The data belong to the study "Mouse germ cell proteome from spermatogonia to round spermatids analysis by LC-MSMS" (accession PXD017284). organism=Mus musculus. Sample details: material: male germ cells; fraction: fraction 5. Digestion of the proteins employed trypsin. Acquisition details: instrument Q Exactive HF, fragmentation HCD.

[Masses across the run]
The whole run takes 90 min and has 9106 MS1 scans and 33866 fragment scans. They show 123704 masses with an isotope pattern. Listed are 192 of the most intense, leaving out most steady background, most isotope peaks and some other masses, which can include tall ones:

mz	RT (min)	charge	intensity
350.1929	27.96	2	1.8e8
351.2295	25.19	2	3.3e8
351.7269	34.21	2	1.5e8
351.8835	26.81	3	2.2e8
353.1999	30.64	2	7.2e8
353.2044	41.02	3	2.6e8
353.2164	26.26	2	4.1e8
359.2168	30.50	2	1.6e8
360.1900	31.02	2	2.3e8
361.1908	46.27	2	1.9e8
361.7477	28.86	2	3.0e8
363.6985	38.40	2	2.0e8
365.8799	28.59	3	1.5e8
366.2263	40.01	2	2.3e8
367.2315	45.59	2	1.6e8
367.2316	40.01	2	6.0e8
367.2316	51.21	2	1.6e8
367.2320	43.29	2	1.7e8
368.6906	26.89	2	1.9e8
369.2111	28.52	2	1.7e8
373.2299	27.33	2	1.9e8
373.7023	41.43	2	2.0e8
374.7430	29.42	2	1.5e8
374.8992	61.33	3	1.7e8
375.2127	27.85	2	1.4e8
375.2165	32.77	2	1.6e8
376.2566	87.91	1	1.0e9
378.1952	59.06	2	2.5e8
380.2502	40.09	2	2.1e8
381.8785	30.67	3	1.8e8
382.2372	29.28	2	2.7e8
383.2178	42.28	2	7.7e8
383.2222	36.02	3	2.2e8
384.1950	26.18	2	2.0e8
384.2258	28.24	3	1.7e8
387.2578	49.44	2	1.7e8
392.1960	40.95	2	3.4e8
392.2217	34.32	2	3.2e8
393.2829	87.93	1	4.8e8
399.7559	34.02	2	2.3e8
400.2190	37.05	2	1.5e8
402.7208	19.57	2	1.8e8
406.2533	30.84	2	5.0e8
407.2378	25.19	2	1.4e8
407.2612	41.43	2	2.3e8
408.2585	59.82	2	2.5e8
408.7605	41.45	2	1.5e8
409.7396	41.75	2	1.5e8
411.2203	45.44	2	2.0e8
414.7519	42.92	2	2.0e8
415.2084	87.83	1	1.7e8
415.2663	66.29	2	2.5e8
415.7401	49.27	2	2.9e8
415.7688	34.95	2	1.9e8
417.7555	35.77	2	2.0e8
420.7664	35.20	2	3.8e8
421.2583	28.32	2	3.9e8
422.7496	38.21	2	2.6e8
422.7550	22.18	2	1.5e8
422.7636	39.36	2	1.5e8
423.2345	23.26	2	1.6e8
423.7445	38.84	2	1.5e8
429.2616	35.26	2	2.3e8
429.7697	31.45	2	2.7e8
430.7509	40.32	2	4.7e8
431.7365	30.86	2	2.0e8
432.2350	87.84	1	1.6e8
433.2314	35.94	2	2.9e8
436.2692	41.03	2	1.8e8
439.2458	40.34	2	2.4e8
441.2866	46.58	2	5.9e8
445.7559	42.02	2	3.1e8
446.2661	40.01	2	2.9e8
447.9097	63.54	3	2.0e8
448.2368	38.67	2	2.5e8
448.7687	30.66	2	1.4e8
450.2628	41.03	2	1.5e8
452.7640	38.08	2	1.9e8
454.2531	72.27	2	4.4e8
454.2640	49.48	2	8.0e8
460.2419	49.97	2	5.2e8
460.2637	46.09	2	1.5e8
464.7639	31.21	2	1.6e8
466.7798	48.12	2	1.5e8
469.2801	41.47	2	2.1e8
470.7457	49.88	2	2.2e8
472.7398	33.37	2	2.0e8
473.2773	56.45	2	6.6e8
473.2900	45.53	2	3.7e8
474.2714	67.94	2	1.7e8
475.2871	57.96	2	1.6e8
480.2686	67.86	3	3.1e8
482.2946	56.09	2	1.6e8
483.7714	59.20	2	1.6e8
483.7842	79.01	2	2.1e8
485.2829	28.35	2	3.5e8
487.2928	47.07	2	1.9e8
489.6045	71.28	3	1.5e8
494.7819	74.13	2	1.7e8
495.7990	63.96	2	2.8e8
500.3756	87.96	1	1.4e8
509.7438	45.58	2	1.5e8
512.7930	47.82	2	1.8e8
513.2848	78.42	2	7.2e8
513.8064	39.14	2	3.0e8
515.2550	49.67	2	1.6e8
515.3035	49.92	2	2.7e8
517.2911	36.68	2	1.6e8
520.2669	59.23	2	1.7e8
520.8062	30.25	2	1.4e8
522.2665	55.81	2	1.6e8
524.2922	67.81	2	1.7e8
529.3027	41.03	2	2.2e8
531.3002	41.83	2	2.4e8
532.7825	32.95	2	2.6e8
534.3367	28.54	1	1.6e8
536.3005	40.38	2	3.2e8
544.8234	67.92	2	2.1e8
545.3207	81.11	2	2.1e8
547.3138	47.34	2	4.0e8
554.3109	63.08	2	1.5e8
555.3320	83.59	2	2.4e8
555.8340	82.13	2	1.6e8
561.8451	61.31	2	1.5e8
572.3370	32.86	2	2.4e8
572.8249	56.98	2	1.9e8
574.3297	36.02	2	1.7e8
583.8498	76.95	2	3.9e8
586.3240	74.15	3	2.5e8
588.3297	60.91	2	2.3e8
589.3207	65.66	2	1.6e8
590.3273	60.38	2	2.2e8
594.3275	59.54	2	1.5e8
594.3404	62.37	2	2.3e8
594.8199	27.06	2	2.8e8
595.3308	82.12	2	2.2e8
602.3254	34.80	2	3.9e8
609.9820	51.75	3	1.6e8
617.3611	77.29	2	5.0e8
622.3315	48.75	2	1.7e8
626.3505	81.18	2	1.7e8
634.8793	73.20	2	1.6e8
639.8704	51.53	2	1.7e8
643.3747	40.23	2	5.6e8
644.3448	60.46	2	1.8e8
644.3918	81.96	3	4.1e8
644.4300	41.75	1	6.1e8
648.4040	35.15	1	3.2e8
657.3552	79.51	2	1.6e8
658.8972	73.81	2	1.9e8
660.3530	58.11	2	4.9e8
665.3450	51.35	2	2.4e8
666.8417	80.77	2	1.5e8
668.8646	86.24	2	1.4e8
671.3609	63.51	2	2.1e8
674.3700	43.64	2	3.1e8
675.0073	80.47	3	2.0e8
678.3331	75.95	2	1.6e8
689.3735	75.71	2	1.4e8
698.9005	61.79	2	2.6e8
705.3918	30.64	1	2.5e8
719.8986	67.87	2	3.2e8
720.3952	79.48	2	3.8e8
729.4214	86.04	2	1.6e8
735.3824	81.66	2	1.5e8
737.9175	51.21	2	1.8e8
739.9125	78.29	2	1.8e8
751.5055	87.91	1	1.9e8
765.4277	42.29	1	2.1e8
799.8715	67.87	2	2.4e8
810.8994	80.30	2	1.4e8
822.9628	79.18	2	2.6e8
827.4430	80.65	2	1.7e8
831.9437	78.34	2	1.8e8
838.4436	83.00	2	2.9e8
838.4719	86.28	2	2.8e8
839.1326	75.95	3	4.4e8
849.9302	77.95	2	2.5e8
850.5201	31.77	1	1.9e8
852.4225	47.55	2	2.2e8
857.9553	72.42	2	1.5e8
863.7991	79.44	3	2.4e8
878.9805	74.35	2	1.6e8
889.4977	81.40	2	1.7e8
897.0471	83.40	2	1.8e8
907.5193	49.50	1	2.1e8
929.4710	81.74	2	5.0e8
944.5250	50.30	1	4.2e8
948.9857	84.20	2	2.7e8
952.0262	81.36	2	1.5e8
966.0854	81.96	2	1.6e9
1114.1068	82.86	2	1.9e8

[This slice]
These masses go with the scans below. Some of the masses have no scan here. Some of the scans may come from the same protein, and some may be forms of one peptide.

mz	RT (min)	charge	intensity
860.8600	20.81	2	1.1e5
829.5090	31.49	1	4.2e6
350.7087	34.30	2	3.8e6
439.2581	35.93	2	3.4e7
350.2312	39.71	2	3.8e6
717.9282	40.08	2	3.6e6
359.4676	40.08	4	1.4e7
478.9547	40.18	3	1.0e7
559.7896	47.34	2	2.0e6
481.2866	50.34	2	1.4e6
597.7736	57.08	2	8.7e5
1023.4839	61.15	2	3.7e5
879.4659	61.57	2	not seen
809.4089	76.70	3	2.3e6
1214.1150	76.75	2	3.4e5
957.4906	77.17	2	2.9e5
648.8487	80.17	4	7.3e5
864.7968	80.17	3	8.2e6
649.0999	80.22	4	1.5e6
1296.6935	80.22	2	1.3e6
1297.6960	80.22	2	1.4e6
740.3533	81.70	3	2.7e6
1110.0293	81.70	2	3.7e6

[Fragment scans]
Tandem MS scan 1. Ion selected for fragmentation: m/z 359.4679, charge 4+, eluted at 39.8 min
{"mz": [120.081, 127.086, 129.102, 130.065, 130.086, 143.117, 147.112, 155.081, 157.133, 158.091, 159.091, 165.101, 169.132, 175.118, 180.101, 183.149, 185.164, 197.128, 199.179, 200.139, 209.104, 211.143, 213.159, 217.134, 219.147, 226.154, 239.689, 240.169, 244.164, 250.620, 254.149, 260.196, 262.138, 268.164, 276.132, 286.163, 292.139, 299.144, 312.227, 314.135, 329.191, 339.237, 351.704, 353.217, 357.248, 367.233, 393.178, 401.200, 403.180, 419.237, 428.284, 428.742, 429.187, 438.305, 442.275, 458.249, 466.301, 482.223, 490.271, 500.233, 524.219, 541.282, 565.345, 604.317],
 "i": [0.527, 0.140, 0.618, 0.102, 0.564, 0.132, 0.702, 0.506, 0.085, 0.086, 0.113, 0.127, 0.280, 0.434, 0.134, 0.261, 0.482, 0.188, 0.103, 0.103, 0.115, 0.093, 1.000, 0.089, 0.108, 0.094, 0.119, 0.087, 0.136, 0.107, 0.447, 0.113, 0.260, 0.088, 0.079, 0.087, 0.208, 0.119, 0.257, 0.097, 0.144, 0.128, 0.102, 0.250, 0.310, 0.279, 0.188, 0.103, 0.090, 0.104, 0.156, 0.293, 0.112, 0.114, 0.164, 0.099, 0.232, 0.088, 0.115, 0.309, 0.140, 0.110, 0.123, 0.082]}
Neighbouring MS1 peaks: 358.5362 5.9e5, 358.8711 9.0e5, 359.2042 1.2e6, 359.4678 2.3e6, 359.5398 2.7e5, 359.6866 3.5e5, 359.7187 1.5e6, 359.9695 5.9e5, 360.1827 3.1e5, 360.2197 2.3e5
What it could be:
1) VLVPGIPGHHAPIK (prob. 0.99)
Source protein: WD repeat-containing protein 43 (Wdr43, Q6ZQL4)
Annotation:
- 129.10: y1-18
- 130.09: y1-17
- 147.11: y1
- 185.16: a2
- 213.16: b2
- 254.15: VPG internal
- 260.20: y2
- 268.16: PGI internal
- 286.16: y8^3
- 292.14: PGH internal
- 312.23: b3
- 339.24: y3-18
- 351.70: y6^2
- 357.25: y3
- 367.23: LVPG internal
- 403.18: GHHA internal
- 419.24: HAPI internal
- 428.28: y4
- 428.74: y8^2
- 438.31: a5
- 466.30: b5
- 500.23: PGHHA internal
- 565.35: y5

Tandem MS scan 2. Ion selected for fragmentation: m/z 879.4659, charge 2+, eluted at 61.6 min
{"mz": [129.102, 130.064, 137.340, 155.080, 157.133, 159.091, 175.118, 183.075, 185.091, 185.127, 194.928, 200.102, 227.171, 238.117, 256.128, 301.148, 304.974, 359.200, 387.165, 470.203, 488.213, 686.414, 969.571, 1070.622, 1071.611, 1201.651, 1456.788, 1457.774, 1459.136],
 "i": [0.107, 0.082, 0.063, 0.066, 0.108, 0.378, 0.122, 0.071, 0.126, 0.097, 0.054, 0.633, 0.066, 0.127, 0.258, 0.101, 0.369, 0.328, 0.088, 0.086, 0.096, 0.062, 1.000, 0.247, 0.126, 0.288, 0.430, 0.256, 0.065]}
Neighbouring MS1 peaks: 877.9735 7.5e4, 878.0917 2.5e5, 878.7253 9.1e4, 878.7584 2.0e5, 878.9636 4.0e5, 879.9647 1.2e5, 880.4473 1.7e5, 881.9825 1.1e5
What it could be:
1) AQTPSAMTPSVITLPSR as its M+1 isotope (prob. 0.99)
Source protein: RING finger protein 37 (Ubox5, Q925F4)
Annotation:
- 175.12: y1
- 183.08: b2-17
- 185.09: PS internal
- 200.10: b2
- 238.12: PSA-18 internal
- 256.13: PSA internal
- 301.15: b3
- 359.20: y3
- 387.17: PSAM internal
- 488.21: PSAMT internal
- 686.41: y6
- 969.57: y9
- 1070.62: y10
- 1201.65: y11
- 1456.79: y14

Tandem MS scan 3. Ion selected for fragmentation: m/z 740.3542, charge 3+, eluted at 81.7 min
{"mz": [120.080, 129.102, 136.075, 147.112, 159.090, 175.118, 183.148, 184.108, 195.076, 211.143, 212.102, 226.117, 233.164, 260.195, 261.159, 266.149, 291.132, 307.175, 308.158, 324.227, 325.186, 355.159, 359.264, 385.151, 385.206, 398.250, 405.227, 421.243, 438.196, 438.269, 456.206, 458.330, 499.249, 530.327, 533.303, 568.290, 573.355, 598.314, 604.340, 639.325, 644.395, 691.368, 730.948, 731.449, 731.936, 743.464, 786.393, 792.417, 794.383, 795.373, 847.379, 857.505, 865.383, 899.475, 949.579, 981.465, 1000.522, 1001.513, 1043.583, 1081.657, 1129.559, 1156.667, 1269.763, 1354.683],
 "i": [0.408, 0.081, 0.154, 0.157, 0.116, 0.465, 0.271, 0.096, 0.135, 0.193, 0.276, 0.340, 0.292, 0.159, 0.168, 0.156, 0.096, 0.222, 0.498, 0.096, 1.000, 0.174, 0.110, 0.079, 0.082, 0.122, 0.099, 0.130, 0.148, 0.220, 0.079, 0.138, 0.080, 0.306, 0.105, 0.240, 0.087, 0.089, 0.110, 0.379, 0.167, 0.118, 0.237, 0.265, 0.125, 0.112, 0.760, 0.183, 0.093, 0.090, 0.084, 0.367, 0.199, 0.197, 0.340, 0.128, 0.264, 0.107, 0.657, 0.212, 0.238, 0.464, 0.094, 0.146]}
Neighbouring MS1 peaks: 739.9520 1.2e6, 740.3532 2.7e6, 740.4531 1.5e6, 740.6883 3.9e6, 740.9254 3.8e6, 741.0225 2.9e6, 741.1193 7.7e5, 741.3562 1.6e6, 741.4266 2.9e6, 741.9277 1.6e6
What it could be:
1) FLTC(cam)SQQPQETLFAYVMR (prob. 0.99)
Source protein: PNMA family member 6E (Pnma6e, A0A140LIU8)
Annotation:
- 120.08: Imm-F
- 136.08: Imm-Y
- 175.12: y1
- 233.16: a2
- 261.16: b2
- 355.16: PQE internal
- 405.23: y3
- 456.21: PQET internal
- 568.29: y4
- 639.33: y5
- 786.39: y6
- 847.38: b7-18
- 865.38: b7
- 899.48: y7
- 1000.52: y8
- 1129.56: y9
- 1354.68: y11
Likely co-fragmented peptide: NPILWNVADVVIK [z=2] - y1 147.11, b2 212.10, y2 260.20, b3 325.19, y3 359.26, b4 438.27, y4 458.33, y5 573.36, y6 644.40, y7 743.46, y8 857.51, y9 1043.58, y10 1156.67

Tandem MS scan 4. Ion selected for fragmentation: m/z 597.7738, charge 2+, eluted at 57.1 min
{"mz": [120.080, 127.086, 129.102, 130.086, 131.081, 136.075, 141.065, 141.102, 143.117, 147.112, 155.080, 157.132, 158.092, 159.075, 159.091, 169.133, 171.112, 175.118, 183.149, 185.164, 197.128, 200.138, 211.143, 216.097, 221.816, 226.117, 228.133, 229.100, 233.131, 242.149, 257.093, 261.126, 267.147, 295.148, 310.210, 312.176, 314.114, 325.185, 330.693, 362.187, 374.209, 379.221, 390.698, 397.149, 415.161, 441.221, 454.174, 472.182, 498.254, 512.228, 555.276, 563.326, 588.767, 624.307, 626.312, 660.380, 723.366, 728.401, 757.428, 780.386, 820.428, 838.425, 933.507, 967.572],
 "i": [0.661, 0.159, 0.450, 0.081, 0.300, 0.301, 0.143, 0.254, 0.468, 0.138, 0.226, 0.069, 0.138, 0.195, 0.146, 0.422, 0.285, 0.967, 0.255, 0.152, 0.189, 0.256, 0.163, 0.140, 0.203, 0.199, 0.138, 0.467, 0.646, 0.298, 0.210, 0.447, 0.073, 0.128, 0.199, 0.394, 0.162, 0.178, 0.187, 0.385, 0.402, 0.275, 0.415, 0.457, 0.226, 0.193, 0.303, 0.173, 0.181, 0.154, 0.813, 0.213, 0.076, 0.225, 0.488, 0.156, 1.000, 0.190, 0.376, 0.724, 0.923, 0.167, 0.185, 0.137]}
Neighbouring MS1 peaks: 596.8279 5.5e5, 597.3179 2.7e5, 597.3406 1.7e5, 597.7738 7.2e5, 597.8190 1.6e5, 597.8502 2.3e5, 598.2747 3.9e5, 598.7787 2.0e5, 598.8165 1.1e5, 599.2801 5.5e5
What it could be:
1) C(pyrocam)LGTGPAGWHR (prob. 0.75)
Source protein: Dead end protein homolog 1 (Dnd1, Q6VY05), if the peptide is right
Annotation:
- 127.09: GP-28 internal
- 131.08: GT-28 internal
- 141.07: GT-18 internal
- 143.12: LG-28 internal
- 155.08: GP internal
- 158.09: y1-17
- 159.08: GT internal
- 159.09: Imm-W
- 171.11: LG internal
- 175.12: y1
- 216.10: GTG internal
- 226.12: GPA internal
- 229.10: a2
- 257.09: b2
- 295.15: y2-17
- 312.18: y2
- 314.11: b3
- 362.19: y6^2
- 390.70: y7^2
- 397.15: b4-18
- 415.16: b4
- 441.22: y8^2
- 454.17: b5-18
- 472.18: b5
- 498.25: y3
- 555.28: y4
- 588.77: parent-18^2
- 626.31: y5
- 723.37: y6
- 780.39: y7

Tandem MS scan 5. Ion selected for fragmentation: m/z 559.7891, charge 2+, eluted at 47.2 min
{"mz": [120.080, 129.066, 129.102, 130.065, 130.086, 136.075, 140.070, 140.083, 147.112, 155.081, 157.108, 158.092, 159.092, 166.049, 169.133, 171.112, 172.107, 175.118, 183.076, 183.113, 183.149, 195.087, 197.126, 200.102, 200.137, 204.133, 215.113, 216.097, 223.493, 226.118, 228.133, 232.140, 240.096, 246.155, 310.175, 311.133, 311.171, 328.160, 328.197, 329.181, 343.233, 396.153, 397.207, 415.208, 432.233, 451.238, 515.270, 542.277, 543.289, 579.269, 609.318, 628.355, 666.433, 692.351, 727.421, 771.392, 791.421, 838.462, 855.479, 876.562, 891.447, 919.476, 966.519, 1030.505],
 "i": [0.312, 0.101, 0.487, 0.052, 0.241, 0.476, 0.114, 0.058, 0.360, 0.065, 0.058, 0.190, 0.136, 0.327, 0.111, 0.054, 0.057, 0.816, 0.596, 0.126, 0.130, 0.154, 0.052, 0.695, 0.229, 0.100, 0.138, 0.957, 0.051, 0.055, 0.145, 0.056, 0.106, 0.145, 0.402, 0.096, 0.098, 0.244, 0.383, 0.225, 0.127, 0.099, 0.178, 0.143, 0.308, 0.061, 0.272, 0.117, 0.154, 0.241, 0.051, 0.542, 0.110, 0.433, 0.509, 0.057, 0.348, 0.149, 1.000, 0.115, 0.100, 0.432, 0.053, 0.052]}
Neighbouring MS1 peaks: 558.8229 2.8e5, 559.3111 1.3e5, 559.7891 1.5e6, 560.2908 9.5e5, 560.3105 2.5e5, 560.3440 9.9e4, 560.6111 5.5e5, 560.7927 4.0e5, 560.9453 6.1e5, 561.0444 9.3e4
What it could be:
1) AQQVLM(ox)WAR (prob. 0.99)
Source protein: PNMA family member 6E (Pnma6e, A0A140LIU8)
Annotation:
- 157.11: y1-18
- 158.09: y1-17
- 159.09: Imm-W
- 172.11: a2
- 175.12: y1
- 183.08: b2-17
- 200.10: b2
- 246.16: y2
- 311.13: b3-17
- 328.16: b3
- 415.21: y3-17
- 432.23: y3
- 515.27: y4-64
- 579.27: y4
- 628.36: y5-64
- 692.35: y5
- 727.42: y6-64
- 791.42: y6
- 855.48: y7-64
- 919.48: y7
- 1030.51: y8-17

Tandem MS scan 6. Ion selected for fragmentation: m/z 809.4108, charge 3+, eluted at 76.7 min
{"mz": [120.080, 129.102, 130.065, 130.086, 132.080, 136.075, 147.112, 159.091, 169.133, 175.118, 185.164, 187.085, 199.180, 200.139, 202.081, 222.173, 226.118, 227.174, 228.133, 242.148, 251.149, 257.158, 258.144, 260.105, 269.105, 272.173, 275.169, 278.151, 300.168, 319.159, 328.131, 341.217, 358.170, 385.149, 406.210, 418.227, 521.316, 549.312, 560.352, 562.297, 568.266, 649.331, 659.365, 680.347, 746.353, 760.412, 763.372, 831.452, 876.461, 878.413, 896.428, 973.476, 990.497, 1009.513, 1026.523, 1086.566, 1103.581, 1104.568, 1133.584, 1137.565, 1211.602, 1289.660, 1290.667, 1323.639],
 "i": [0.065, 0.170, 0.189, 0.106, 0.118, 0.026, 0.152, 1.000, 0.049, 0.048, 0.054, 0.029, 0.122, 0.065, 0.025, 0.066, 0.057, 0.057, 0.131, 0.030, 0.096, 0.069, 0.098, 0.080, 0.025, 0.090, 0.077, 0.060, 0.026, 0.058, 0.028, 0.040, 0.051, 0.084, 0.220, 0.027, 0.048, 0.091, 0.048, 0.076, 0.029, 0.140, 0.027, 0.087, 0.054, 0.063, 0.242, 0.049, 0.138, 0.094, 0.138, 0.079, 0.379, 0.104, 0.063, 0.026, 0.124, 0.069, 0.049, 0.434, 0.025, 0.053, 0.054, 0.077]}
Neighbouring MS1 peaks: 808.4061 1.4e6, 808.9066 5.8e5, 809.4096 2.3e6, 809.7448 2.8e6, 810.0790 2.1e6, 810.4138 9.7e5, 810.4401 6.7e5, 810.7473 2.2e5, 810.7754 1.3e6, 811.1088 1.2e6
What it could be:
1) ILNAHMESLQWINLNSGVMQK (prob. 0.99)
Source protein: Nup62cl protein (Nup62cl, Q497V0)
Annotation:
- 129.10: y1-18
- 130.09: y1-17
- 147.11: y1
- 159.09: Imm-W
- 199.18: a2
- 200.14: LN-28 internal
- 202.08: NS internal
- 227.17: b2
- 228.13: LN internal
- 242.15: LQ internal
- 257.16: y2-18
- 258.14: y2-17
- 260.11: MQ internal
- 269.11: HM internal
- 272.17: WI-28 internal
- 275.17: y2
- 300.17: WI internal
- 341.22: b3
- 358.17: NSGV internal
- 406.21: y3
- 521.32: a5
- 549.31: b5
- 562.30: y5
- 649.33: y6
- 680.35: b6
- 746.35: y7-17
- 763.37: y7
- 876.46: y8
- 878.41: b8-18
- 896.43: b8
- 973.48: y9-17
- 990.50: y9
- 1009.51: b9
- 1103.58: y10
- 1137.57: b10
- 1289.66: y11
- 1290.67: y11 isotope
- 1323.64: b11

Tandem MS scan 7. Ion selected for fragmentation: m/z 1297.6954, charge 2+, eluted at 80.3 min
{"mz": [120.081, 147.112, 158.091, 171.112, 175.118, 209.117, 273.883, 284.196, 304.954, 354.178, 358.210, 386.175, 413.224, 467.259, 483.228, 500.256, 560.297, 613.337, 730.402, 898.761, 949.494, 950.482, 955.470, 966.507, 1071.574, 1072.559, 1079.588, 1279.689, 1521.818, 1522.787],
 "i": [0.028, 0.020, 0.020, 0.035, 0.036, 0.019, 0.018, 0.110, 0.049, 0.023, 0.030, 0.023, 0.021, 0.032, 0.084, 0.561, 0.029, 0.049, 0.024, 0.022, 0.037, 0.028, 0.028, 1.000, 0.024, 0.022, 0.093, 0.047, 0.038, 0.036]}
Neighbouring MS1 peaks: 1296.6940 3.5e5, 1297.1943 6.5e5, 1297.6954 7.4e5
What it could be:
1) VALVEFANNLNQSLIPQQIPNNR as its M+2 isotope (prob. 0.90)
Source protein: PNMA family member 6E (Pnma6e, A0A140LIU8)
Annotation:
- 120.08: Imm-F
- 158.09: y1-17
- 171.11: b2
- 175.12: y1
- 284.20: b3
- 386.18: y3-17
- 467.26: IPQQ internal
- 483.23: y4-17
- 500.26: y4
- 613.34: y5
- 730.40: b7
- 966.51: y8
- 1071.57: b10
- 1079.59: y9
- 1279.69: y11
- 1521.82: y13

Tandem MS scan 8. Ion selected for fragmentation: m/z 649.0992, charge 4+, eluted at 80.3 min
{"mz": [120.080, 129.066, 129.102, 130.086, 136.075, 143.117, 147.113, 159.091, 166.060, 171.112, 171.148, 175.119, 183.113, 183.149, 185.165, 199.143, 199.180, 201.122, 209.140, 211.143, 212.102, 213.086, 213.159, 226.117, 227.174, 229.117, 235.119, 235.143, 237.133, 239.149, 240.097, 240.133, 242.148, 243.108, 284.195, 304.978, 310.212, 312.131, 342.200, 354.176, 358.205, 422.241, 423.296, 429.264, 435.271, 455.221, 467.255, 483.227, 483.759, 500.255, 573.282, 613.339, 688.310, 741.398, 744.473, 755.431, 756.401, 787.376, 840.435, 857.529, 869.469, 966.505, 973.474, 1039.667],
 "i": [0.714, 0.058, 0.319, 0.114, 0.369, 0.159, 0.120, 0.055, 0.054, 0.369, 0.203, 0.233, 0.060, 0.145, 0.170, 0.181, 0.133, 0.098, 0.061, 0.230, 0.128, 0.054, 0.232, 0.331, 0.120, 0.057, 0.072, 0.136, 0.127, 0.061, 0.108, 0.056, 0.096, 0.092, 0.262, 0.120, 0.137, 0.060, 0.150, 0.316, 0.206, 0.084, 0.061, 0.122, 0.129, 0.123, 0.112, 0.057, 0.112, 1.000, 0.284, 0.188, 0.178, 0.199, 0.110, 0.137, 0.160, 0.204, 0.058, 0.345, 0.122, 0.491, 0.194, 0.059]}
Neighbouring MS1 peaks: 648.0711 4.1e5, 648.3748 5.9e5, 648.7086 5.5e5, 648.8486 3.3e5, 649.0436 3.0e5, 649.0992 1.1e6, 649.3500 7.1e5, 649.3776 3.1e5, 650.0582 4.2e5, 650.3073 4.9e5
What it could be:
1) VALVEFANNLNQSLIPQQIPNNR as its M+1 isotope (prob. 0.85)
Source protein: PNMA family member 6E (Pnma6e, A0A140LIU8)
Annotation:
- 120.08: Imm-F
- 143.12: a2
- 171.11: b2
- 175.12: y1
- 284.20: b3
- 342.20: LVE internal
- 354.18: PQQ internal
- 483.23: y4-17
- 483.76: y8^2
- 500.26: y4
- 613.34: y5
- 741.40: y6
- 869.47: y7
- 966.51: y8

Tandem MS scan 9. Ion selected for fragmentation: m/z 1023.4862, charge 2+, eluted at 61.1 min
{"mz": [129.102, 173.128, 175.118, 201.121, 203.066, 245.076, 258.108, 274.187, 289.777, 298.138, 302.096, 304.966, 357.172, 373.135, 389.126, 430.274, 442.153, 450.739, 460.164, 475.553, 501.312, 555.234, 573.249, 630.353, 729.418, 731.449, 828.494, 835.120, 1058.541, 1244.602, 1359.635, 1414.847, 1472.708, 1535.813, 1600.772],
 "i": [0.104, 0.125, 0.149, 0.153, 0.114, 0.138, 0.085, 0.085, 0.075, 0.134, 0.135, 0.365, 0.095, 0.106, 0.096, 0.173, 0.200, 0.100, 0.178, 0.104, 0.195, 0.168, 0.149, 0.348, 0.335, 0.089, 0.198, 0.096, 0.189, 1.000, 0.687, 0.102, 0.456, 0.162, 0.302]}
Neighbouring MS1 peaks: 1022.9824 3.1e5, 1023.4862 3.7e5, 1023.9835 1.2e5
What it could be:
1) LSDEGALDGEDDVVEAGVVR as its M+1 isotope (prob. 0.99)
Source protein: PNMA family member 6E (Pnma6e, A0A140LIU8)
Annotation:
- 173.13: a2
- 175.12: y1
- 201.12: b2
- 203.07: SD internal
- 245.08: DE internal
- 258.11: EGA internal
- 274.19: y2
- 298.14: b3-18
- 302.10: DEG internal
- 357.17: GALD internal
- 373.14: DEGA internal
- 389.13: SDEG internal
- 430.27: y4
- 501.31: y5
- 555.23: b6-18
- 573.25: b6
- 630.35: y6
- 729.42: y7
- 828.49: y8
- 1058.54: y10
- 1244.60: y12
- 1359.64: y13
- 1472.71: y14
- 1600.77: y16

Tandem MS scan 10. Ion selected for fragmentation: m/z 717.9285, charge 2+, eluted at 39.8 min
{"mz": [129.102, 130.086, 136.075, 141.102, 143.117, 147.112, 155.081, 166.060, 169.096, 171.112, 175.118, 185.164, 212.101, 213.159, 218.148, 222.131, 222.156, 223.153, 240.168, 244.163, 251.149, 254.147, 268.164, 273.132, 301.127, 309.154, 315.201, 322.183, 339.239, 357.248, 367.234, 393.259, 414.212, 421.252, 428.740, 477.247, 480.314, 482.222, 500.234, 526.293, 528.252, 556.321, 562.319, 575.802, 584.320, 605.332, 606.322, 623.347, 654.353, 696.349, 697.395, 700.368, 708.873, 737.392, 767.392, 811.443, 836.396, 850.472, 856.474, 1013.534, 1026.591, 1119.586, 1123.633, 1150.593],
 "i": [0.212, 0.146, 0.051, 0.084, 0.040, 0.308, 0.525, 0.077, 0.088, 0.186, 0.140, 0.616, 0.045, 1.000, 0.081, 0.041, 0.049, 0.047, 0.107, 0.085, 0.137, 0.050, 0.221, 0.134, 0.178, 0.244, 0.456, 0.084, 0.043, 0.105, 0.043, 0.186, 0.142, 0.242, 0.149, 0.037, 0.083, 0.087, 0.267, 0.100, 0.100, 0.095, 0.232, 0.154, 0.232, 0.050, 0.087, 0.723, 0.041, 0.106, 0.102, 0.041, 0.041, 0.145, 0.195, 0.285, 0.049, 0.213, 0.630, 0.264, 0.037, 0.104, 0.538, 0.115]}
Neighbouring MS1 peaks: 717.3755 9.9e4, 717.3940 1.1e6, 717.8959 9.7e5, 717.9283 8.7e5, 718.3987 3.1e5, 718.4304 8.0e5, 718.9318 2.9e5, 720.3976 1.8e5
Same neutral mass as scan 1, at another charge and at about the same time. Shared peaks include that scan's b2, y1, y3 and y8^2.
What it could be:
1) VLVPGIPGHHAPIK (prob. 0.90)
Source protein: WD repeat-containing protein 43 (Wdr43, Q6ZQL4)
Annotation:
- 129.10: y1-18
- 130.09: y1-17
- 147.11: y1
- 185.16: a2
- 213.16: b2
- 254.15: VPG internal
- 268.16: PGI internal
- 339.24: y3-18
- 357.25: y3
- 367.23: LVPG internal
- 428.74: y8^2
- 500.23: PGHHA internal
- 562.32: y11^2
- 856.47: y8
- 1123.63: y11
Likely co-fragmented peptide: VAIHYINPPNPAK [z=2] - b2 171.11, y2 218.15, y3 315.20, b4 421.25, y5 526.29, b5 584.32, y6 623.35, b6 697.40, y7 737.39, b7 811.44, y8 850.47, y9 1013.53, b10 1119.59, y10 1150.59

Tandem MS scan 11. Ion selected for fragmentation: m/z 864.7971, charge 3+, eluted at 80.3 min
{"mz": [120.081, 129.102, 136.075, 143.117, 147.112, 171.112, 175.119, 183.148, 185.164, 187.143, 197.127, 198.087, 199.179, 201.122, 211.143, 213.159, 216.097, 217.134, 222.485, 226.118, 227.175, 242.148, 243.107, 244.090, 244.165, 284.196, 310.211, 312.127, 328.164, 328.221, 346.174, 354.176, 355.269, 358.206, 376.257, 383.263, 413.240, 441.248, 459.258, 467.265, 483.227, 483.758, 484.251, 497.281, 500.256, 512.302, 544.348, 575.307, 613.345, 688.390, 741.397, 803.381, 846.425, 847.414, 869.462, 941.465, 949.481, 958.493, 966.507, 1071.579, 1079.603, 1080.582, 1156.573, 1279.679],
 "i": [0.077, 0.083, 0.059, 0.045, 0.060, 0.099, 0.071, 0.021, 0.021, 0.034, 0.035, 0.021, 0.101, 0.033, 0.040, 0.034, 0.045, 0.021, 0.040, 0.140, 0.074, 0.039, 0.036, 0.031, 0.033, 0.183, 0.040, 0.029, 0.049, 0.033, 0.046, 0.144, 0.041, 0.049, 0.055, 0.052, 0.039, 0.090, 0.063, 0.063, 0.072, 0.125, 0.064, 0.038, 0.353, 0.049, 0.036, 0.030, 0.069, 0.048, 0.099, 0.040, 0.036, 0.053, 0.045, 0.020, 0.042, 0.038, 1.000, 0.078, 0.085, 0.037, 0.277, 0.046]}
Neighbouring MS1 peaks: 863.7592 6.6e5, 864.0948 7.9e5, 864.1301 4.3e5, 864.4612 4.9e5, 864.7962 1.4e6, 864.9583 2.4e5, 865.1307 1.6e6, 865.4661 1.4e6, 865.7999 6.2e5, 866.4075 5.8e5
What it could be:
1) VALVEFANNLNQSLIPQQIPNNR (prob. 0.99)
Source protein: PNMA family member 6E (Pnma6e, A0A140LIU8)
Annotation:
- 120.08: Imm-F
- 143.12: a2
- 171.11: b2
- 175.12: y1
- 183.15: IP-28 internal
- 185.16: LV-28 internal
- 198.09: QS-18 internal
- 199.18: LI-28 internal
- 201.12: SL internal
- 211.14: IP internal
- 213.16: LV internal
- 216.10: QS internal
- 226.12: PQ internal
- 227.18: LI internal
- 242.15: QI internal
- 243.11: NQ internal
- 284.20: b3
- 354.18: PQQ internal
- 355.27: a4
- 383.26: b4
- 413.24: ALVE internal
- 483.23: y4-17
- 483.76: y8^2
- 500.26: y4
- 512.30: b5
- 613.35: y5
- 741.40: y6
- 869.46: y7
- 941.47: b9-17
- 949.48: y8-17
- 958.49: b9
- 966.51: y8
- 1071.58: b10
- 1079.60: y9

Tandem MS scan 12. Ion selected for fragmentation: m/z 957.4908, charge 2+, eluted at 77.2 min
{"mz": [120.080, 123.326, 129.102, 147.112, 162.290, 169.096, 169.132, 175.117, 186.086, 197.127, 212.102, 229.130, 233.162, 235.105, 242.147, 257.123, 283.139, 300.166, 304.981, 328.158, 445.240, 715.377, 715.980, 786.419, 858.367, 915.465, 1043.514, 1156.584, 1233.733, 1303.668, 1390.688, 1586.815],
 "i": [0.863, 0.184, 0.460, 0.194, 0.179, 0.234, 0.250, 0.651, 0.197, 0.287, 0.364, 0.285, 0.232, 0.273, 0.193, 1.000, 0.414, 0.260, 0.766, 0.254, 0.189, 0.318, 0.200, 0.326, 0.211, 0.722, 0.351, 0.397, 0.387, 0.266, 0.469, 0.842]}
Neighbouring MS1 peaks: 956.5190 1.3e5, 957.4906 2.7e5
What it could be:
1) GGAAAPVSFLQEAGAAAAQAR (prob. 0.99)
Source protein: PNMA family member 6E (Pnma6e, A0A140LIU8)
Annotation:
- 120.08: Imm-F
- 169.10: AP internal
- 169.13: PV-28 internal
- 175.12: y1
- 186.09: b3
- 197.13: PV internal
- 229.13: y2-17
- 235.11: SF internal
- 242.15: LQ internal
- 257.12: b4
- 300.17: a5
- 328.16: b5
- 445.24: y4
- 715.38: y8
- 786.42: y9
- 915.47: y10
- 1043.51: y11
- 1156.58: y12
- 1303.67: y13
- 1390.69: y14
- 1586.82: y16

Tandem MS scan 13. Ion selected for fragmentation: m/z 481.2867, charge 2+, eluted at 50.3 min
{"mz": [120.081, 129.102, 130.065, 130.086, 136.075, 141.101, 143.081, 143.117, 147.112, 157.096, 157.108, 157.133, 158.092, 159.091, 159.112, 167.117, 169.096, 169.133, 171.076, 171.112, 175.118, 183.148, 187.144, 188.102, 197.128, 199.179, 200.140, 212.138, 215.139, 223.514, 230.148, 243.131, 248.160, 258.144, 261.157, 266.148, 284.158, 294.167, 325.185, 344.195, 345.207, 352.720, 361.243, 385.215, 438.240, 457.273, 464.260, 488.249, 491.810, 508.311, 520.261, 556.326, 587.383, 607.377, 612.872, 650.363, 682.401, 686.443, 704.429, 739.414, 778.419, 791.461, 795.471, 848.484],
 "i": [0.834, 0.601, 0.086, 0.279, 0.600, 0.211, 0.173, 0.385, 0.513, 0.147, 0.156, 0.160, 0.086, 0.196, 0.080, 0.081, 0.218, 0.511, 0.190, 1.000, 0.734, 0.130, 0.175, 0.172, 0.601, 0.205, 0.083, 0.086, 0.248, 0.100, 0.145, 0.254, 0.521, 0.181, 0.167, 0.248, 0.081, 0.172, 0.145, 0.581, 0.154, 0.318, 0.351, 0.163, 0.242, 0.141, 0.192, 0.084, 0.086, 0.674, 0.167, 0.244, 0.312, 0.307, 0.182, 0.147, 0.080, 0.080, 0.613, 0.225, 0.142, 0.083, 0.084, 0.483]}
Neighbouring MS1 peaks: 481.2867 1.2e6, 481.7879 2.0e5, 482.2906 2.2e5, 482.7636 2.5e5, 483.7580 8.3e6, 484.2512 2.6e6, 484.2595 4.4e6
What it could be:
1) LGSPVFLTK (prob. 0.99)
Source protein: Dead end protein homolog 1 (Dnd1, Q6VY05)
Annotation:
- 120.08: Imm-F
- 129.10: y1-18
- 130.09: y1-17
- 143.12: a2
- 147.11: y1
- 171.11: b2
- 230.15: a3
- 248.16: y2
- 258.14: b3
- 266.15: SPV-18 internal
- 284.16: SPV internal
- 344.20: PVF internal
- 352.72: y6^2
- 361.24: y3
- 508.31: y4
- 607.38: y5
- 704.43: y6
- 791.46: y7
- 848.48: y8

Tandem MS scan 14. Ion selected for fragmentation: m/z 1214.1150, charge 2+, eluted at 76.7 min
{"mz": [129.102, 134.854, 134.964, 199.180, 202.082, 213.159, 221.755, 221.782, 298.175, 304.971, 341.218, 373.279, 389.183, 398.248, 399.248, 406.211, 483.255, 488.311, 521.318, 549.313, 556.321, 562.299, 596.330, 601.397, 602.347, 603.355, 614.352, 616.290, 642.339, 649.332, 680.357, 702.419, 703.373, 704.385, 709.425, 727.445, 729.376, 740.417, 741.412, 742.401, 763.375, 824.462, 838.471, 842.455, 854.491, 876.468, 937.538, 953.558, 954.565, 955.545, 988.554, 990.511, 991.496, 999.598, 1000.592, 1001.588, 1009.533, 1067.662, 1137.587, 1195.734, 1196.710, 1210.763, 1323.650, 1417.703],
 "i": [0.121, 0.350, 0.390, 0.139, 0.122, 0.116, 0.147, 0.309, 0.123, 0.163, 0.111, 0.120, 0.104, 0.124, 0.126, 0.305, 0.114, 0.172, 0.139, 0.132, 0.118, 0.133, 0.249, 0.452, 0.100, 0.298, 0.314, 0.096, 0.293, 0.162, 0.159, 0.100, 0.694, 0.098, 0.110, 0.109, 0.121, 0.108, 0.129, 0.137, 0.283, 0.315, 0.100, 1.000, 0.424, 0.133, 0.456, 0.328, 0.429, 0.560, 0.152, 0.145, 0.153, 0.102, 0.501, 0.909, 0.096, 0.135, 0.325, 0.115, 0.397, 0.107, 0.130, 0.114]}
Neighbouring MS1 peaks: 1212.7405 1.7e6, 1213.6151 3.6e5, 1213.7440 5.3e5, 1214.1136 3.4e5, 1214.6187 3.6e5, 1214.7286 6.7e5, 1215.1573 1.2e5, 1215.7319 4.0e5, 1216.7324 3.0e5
What it could be:
1) ILNAHMESLQWINLNSGVMQK as its M+1 isotope (prob. 0.99)
Source protein: Nup62cl protein (Nup62cl, Q497V0)
Annotation:
- 129.10: y1-18
- 199.18: a2
- 341.22: b3
- 389.18: y3-17
- 406.21: y3
- 521.32: a5
- 549.31: b5
- 562.30: y5
- 649.33: y6
- 680.36: b6
- 763.38: y7
- 876.47: y8
- 990.51: y9
- 991.50: b9-18
- 1009.53: b9
- 1137.59: b10
- 1323.65: b11
- 1417.70: y12

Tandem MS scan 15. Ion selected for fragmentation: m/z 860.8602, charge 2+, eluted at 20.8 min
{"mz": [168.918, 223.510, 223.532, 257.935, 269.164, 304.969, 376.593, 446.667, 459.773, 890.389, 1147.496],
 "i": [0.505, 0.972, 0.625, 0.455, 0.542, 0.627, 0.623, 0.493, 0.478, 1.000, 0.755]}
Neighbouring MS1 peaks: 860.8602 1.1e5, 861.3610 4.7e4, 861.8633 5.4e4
What it could be:
1) LSDEEGAEGEGGTGEAGR (prob. 0.60)
Source protein: PNMA family member 6E (Pnma6e, A0A140LIU8), if the peptide is right
Annotation:
- 890.39: y10
- 1147.50: y13

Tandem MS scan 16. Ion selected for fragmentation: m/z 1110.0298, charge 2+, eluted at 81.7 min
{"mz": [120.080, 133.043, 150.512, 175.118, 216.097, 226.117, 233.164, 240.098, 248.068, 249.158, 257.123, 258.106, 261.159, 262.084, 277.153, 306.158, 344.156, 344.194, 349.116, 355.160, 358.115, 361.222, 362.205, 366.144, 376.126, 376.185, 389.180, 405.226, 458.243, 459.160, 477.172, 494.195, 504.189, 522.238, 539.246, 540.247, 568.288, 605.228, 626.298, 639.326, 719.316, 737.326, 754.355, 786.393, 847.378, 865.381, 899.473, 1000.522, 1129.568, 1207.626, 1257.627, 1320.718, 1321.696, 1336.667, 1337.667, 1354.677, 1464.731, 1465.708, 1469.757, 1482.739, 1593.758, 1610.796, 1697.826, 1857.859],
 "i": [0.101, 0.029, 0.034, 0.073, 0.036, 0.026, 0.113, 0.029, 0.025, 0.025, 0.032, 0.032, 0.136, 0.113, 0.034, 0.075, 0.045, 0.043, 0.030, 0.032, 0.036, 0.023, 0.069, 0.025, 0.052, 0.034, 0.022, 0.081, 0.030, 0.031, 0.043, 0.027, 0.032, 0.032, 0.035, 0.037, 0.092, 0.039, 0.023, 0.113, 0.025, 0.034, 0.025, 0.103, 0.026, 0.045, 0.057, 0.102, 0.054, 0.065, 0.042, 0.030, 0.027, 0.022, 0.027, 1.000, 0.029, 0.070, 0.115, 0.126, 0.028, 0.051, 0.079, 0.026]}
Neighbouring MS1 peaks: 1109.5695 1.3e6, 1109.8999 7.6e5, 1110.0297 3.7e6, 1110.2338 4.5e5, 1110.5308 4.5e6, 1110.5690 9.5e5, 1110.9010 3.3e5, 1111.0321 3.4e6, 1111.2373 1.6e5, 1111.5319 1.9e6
Same neutral mass as scan 3, in a different charge state and at about the same time. The peaks in common include that scan's y3, y4, y5, y6, y7, y8, y9 and y11.
What it could be:
1) FLTC(cam)SQQPQETLFAYVMR (prob. 0.99)
Source protein: PNMA family member 6E (Pnma6e, A0A140LIU8)
Annotation:
- 120.08: Imm-F
- 133.04: Imm-C(cam)
- 175.12: y1
- 216.10: SQ internal
- 226.12: QP internal
- 233.16: a2
- 240.10: QE-18 internal
- 248.07: C(cam)S internal
- 257.12: QQ internal
- 258.11: QE internal
- 261.16: b2
- 262.08: TC(cam) internal
- 306.16: y2
- 344.16: SQQ internal
- 344.19: b3-18
- 349.12: TC(cam)S internal
- 355.16: PQE internal
- 358.12: C(cam)SQ-18 internal
- 362.21: b3
- 376.13: C(cam)SQ internal
- 405.23: y3
- 477.17: TC(cam)SQ internal
- 522.24: b4
- 568.29: y4
- 639.33: y5
- 719.32: b6-18
- 737.33: b6
- 786.39: y6
- 847.38: b7-18
- 865.38: b7
- 899.47: y7
- 1000.52: y8
- 1129.57: y9
- 1257.63: y10
- 1336.67: y11-18
- 1337.67: y11-18 isotope
- 1354.68: y11
- 1464.73: y12-18
- 1465.71: y12-17
- 1482.74: y12
- 1593.76: y13-17
- 1610.80: y13
- 1697.83: y14
- 1857.86: y15

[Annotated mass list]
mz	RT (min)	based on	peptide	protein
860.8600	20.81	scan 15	LSDEEGAEGEGGTGEAGR (uncertain)	Pnma6e, if the peptide is right
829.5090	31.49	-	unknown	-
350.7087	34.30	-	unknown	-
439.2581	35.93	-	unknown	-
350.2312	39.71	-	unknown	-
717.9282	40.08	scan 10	VLVPGIPGHHAPIK	Wdr43
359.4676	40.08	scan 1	VLVPGIPGHHAPIK	Wdr43
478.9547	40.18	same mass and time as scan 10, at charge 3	VLVPGIPGHHAPIK	Wdr43
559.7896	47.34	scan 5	AQQVLM(ox)WAR	Pnma6e
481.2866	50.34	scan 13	LGSPVFLTK	Dnd1
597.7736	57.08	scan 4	C(pyrocam)LGTGPAGWHR (uncertain)	Dnd1, if the peptide is right
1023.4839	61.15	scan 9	LSDEGALDGEDDVVEAGVVR as its M+1 isotope	Pnma6e
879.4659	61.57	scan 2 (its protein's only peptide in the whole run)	AQTPSAMTPSVITLPSR as its M+1 isotope	Ubox5 (rests on one peptide)
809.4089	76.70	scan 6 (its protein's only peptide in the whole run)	ILNAHMESLQWINLNSGVMQK	Nup62cl (rests on one peptide)
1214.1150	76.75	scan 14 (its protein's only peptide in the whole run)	ILNAHMESLQWINLNSGVMQK as its M+1 isotope	Nup62cl (rests on one peptide)
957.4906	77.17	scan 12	GGAAAPVSFLQEAGAAAAQAR	Pnma6e
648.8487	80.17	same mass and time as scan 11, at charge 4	VALVEFANNLNQSLIPQQIPNNR	Pnma6e
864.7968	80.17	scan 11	VALVEFANNLNQSLIPQQIPNNR	Pnma6e
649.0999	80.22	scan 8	VALVEFANNLNQSLIPQQIPNNR as its M+1 isotope	Pnma6e
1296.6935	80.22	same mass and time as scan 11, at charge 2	VALVEFANNLNQSLIPQQIPNNR	Pnma6e
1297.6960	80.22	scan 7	VALVEFANNLNQSLIPQQIPNNR as its M+2 isotope	Pnma6e
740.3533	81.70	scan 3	FLTC(cam)SQQPQETLFAYVMR	Pnma6e
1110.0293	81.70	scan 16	FLTC(cam)SQQPQETLFAYVMR	Pnma6e

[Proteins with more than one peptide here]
- Scans 3, 5, 7, 8, 9, 11, 12 and 16: 5 peptides of PNMA family member 6E (Pnma6e, A0A140LIU8). These scans cover residues 72-94, 181-201, 261-280, 528-545 and 569-577 of its 765 residues. Scan 15 may belong here too.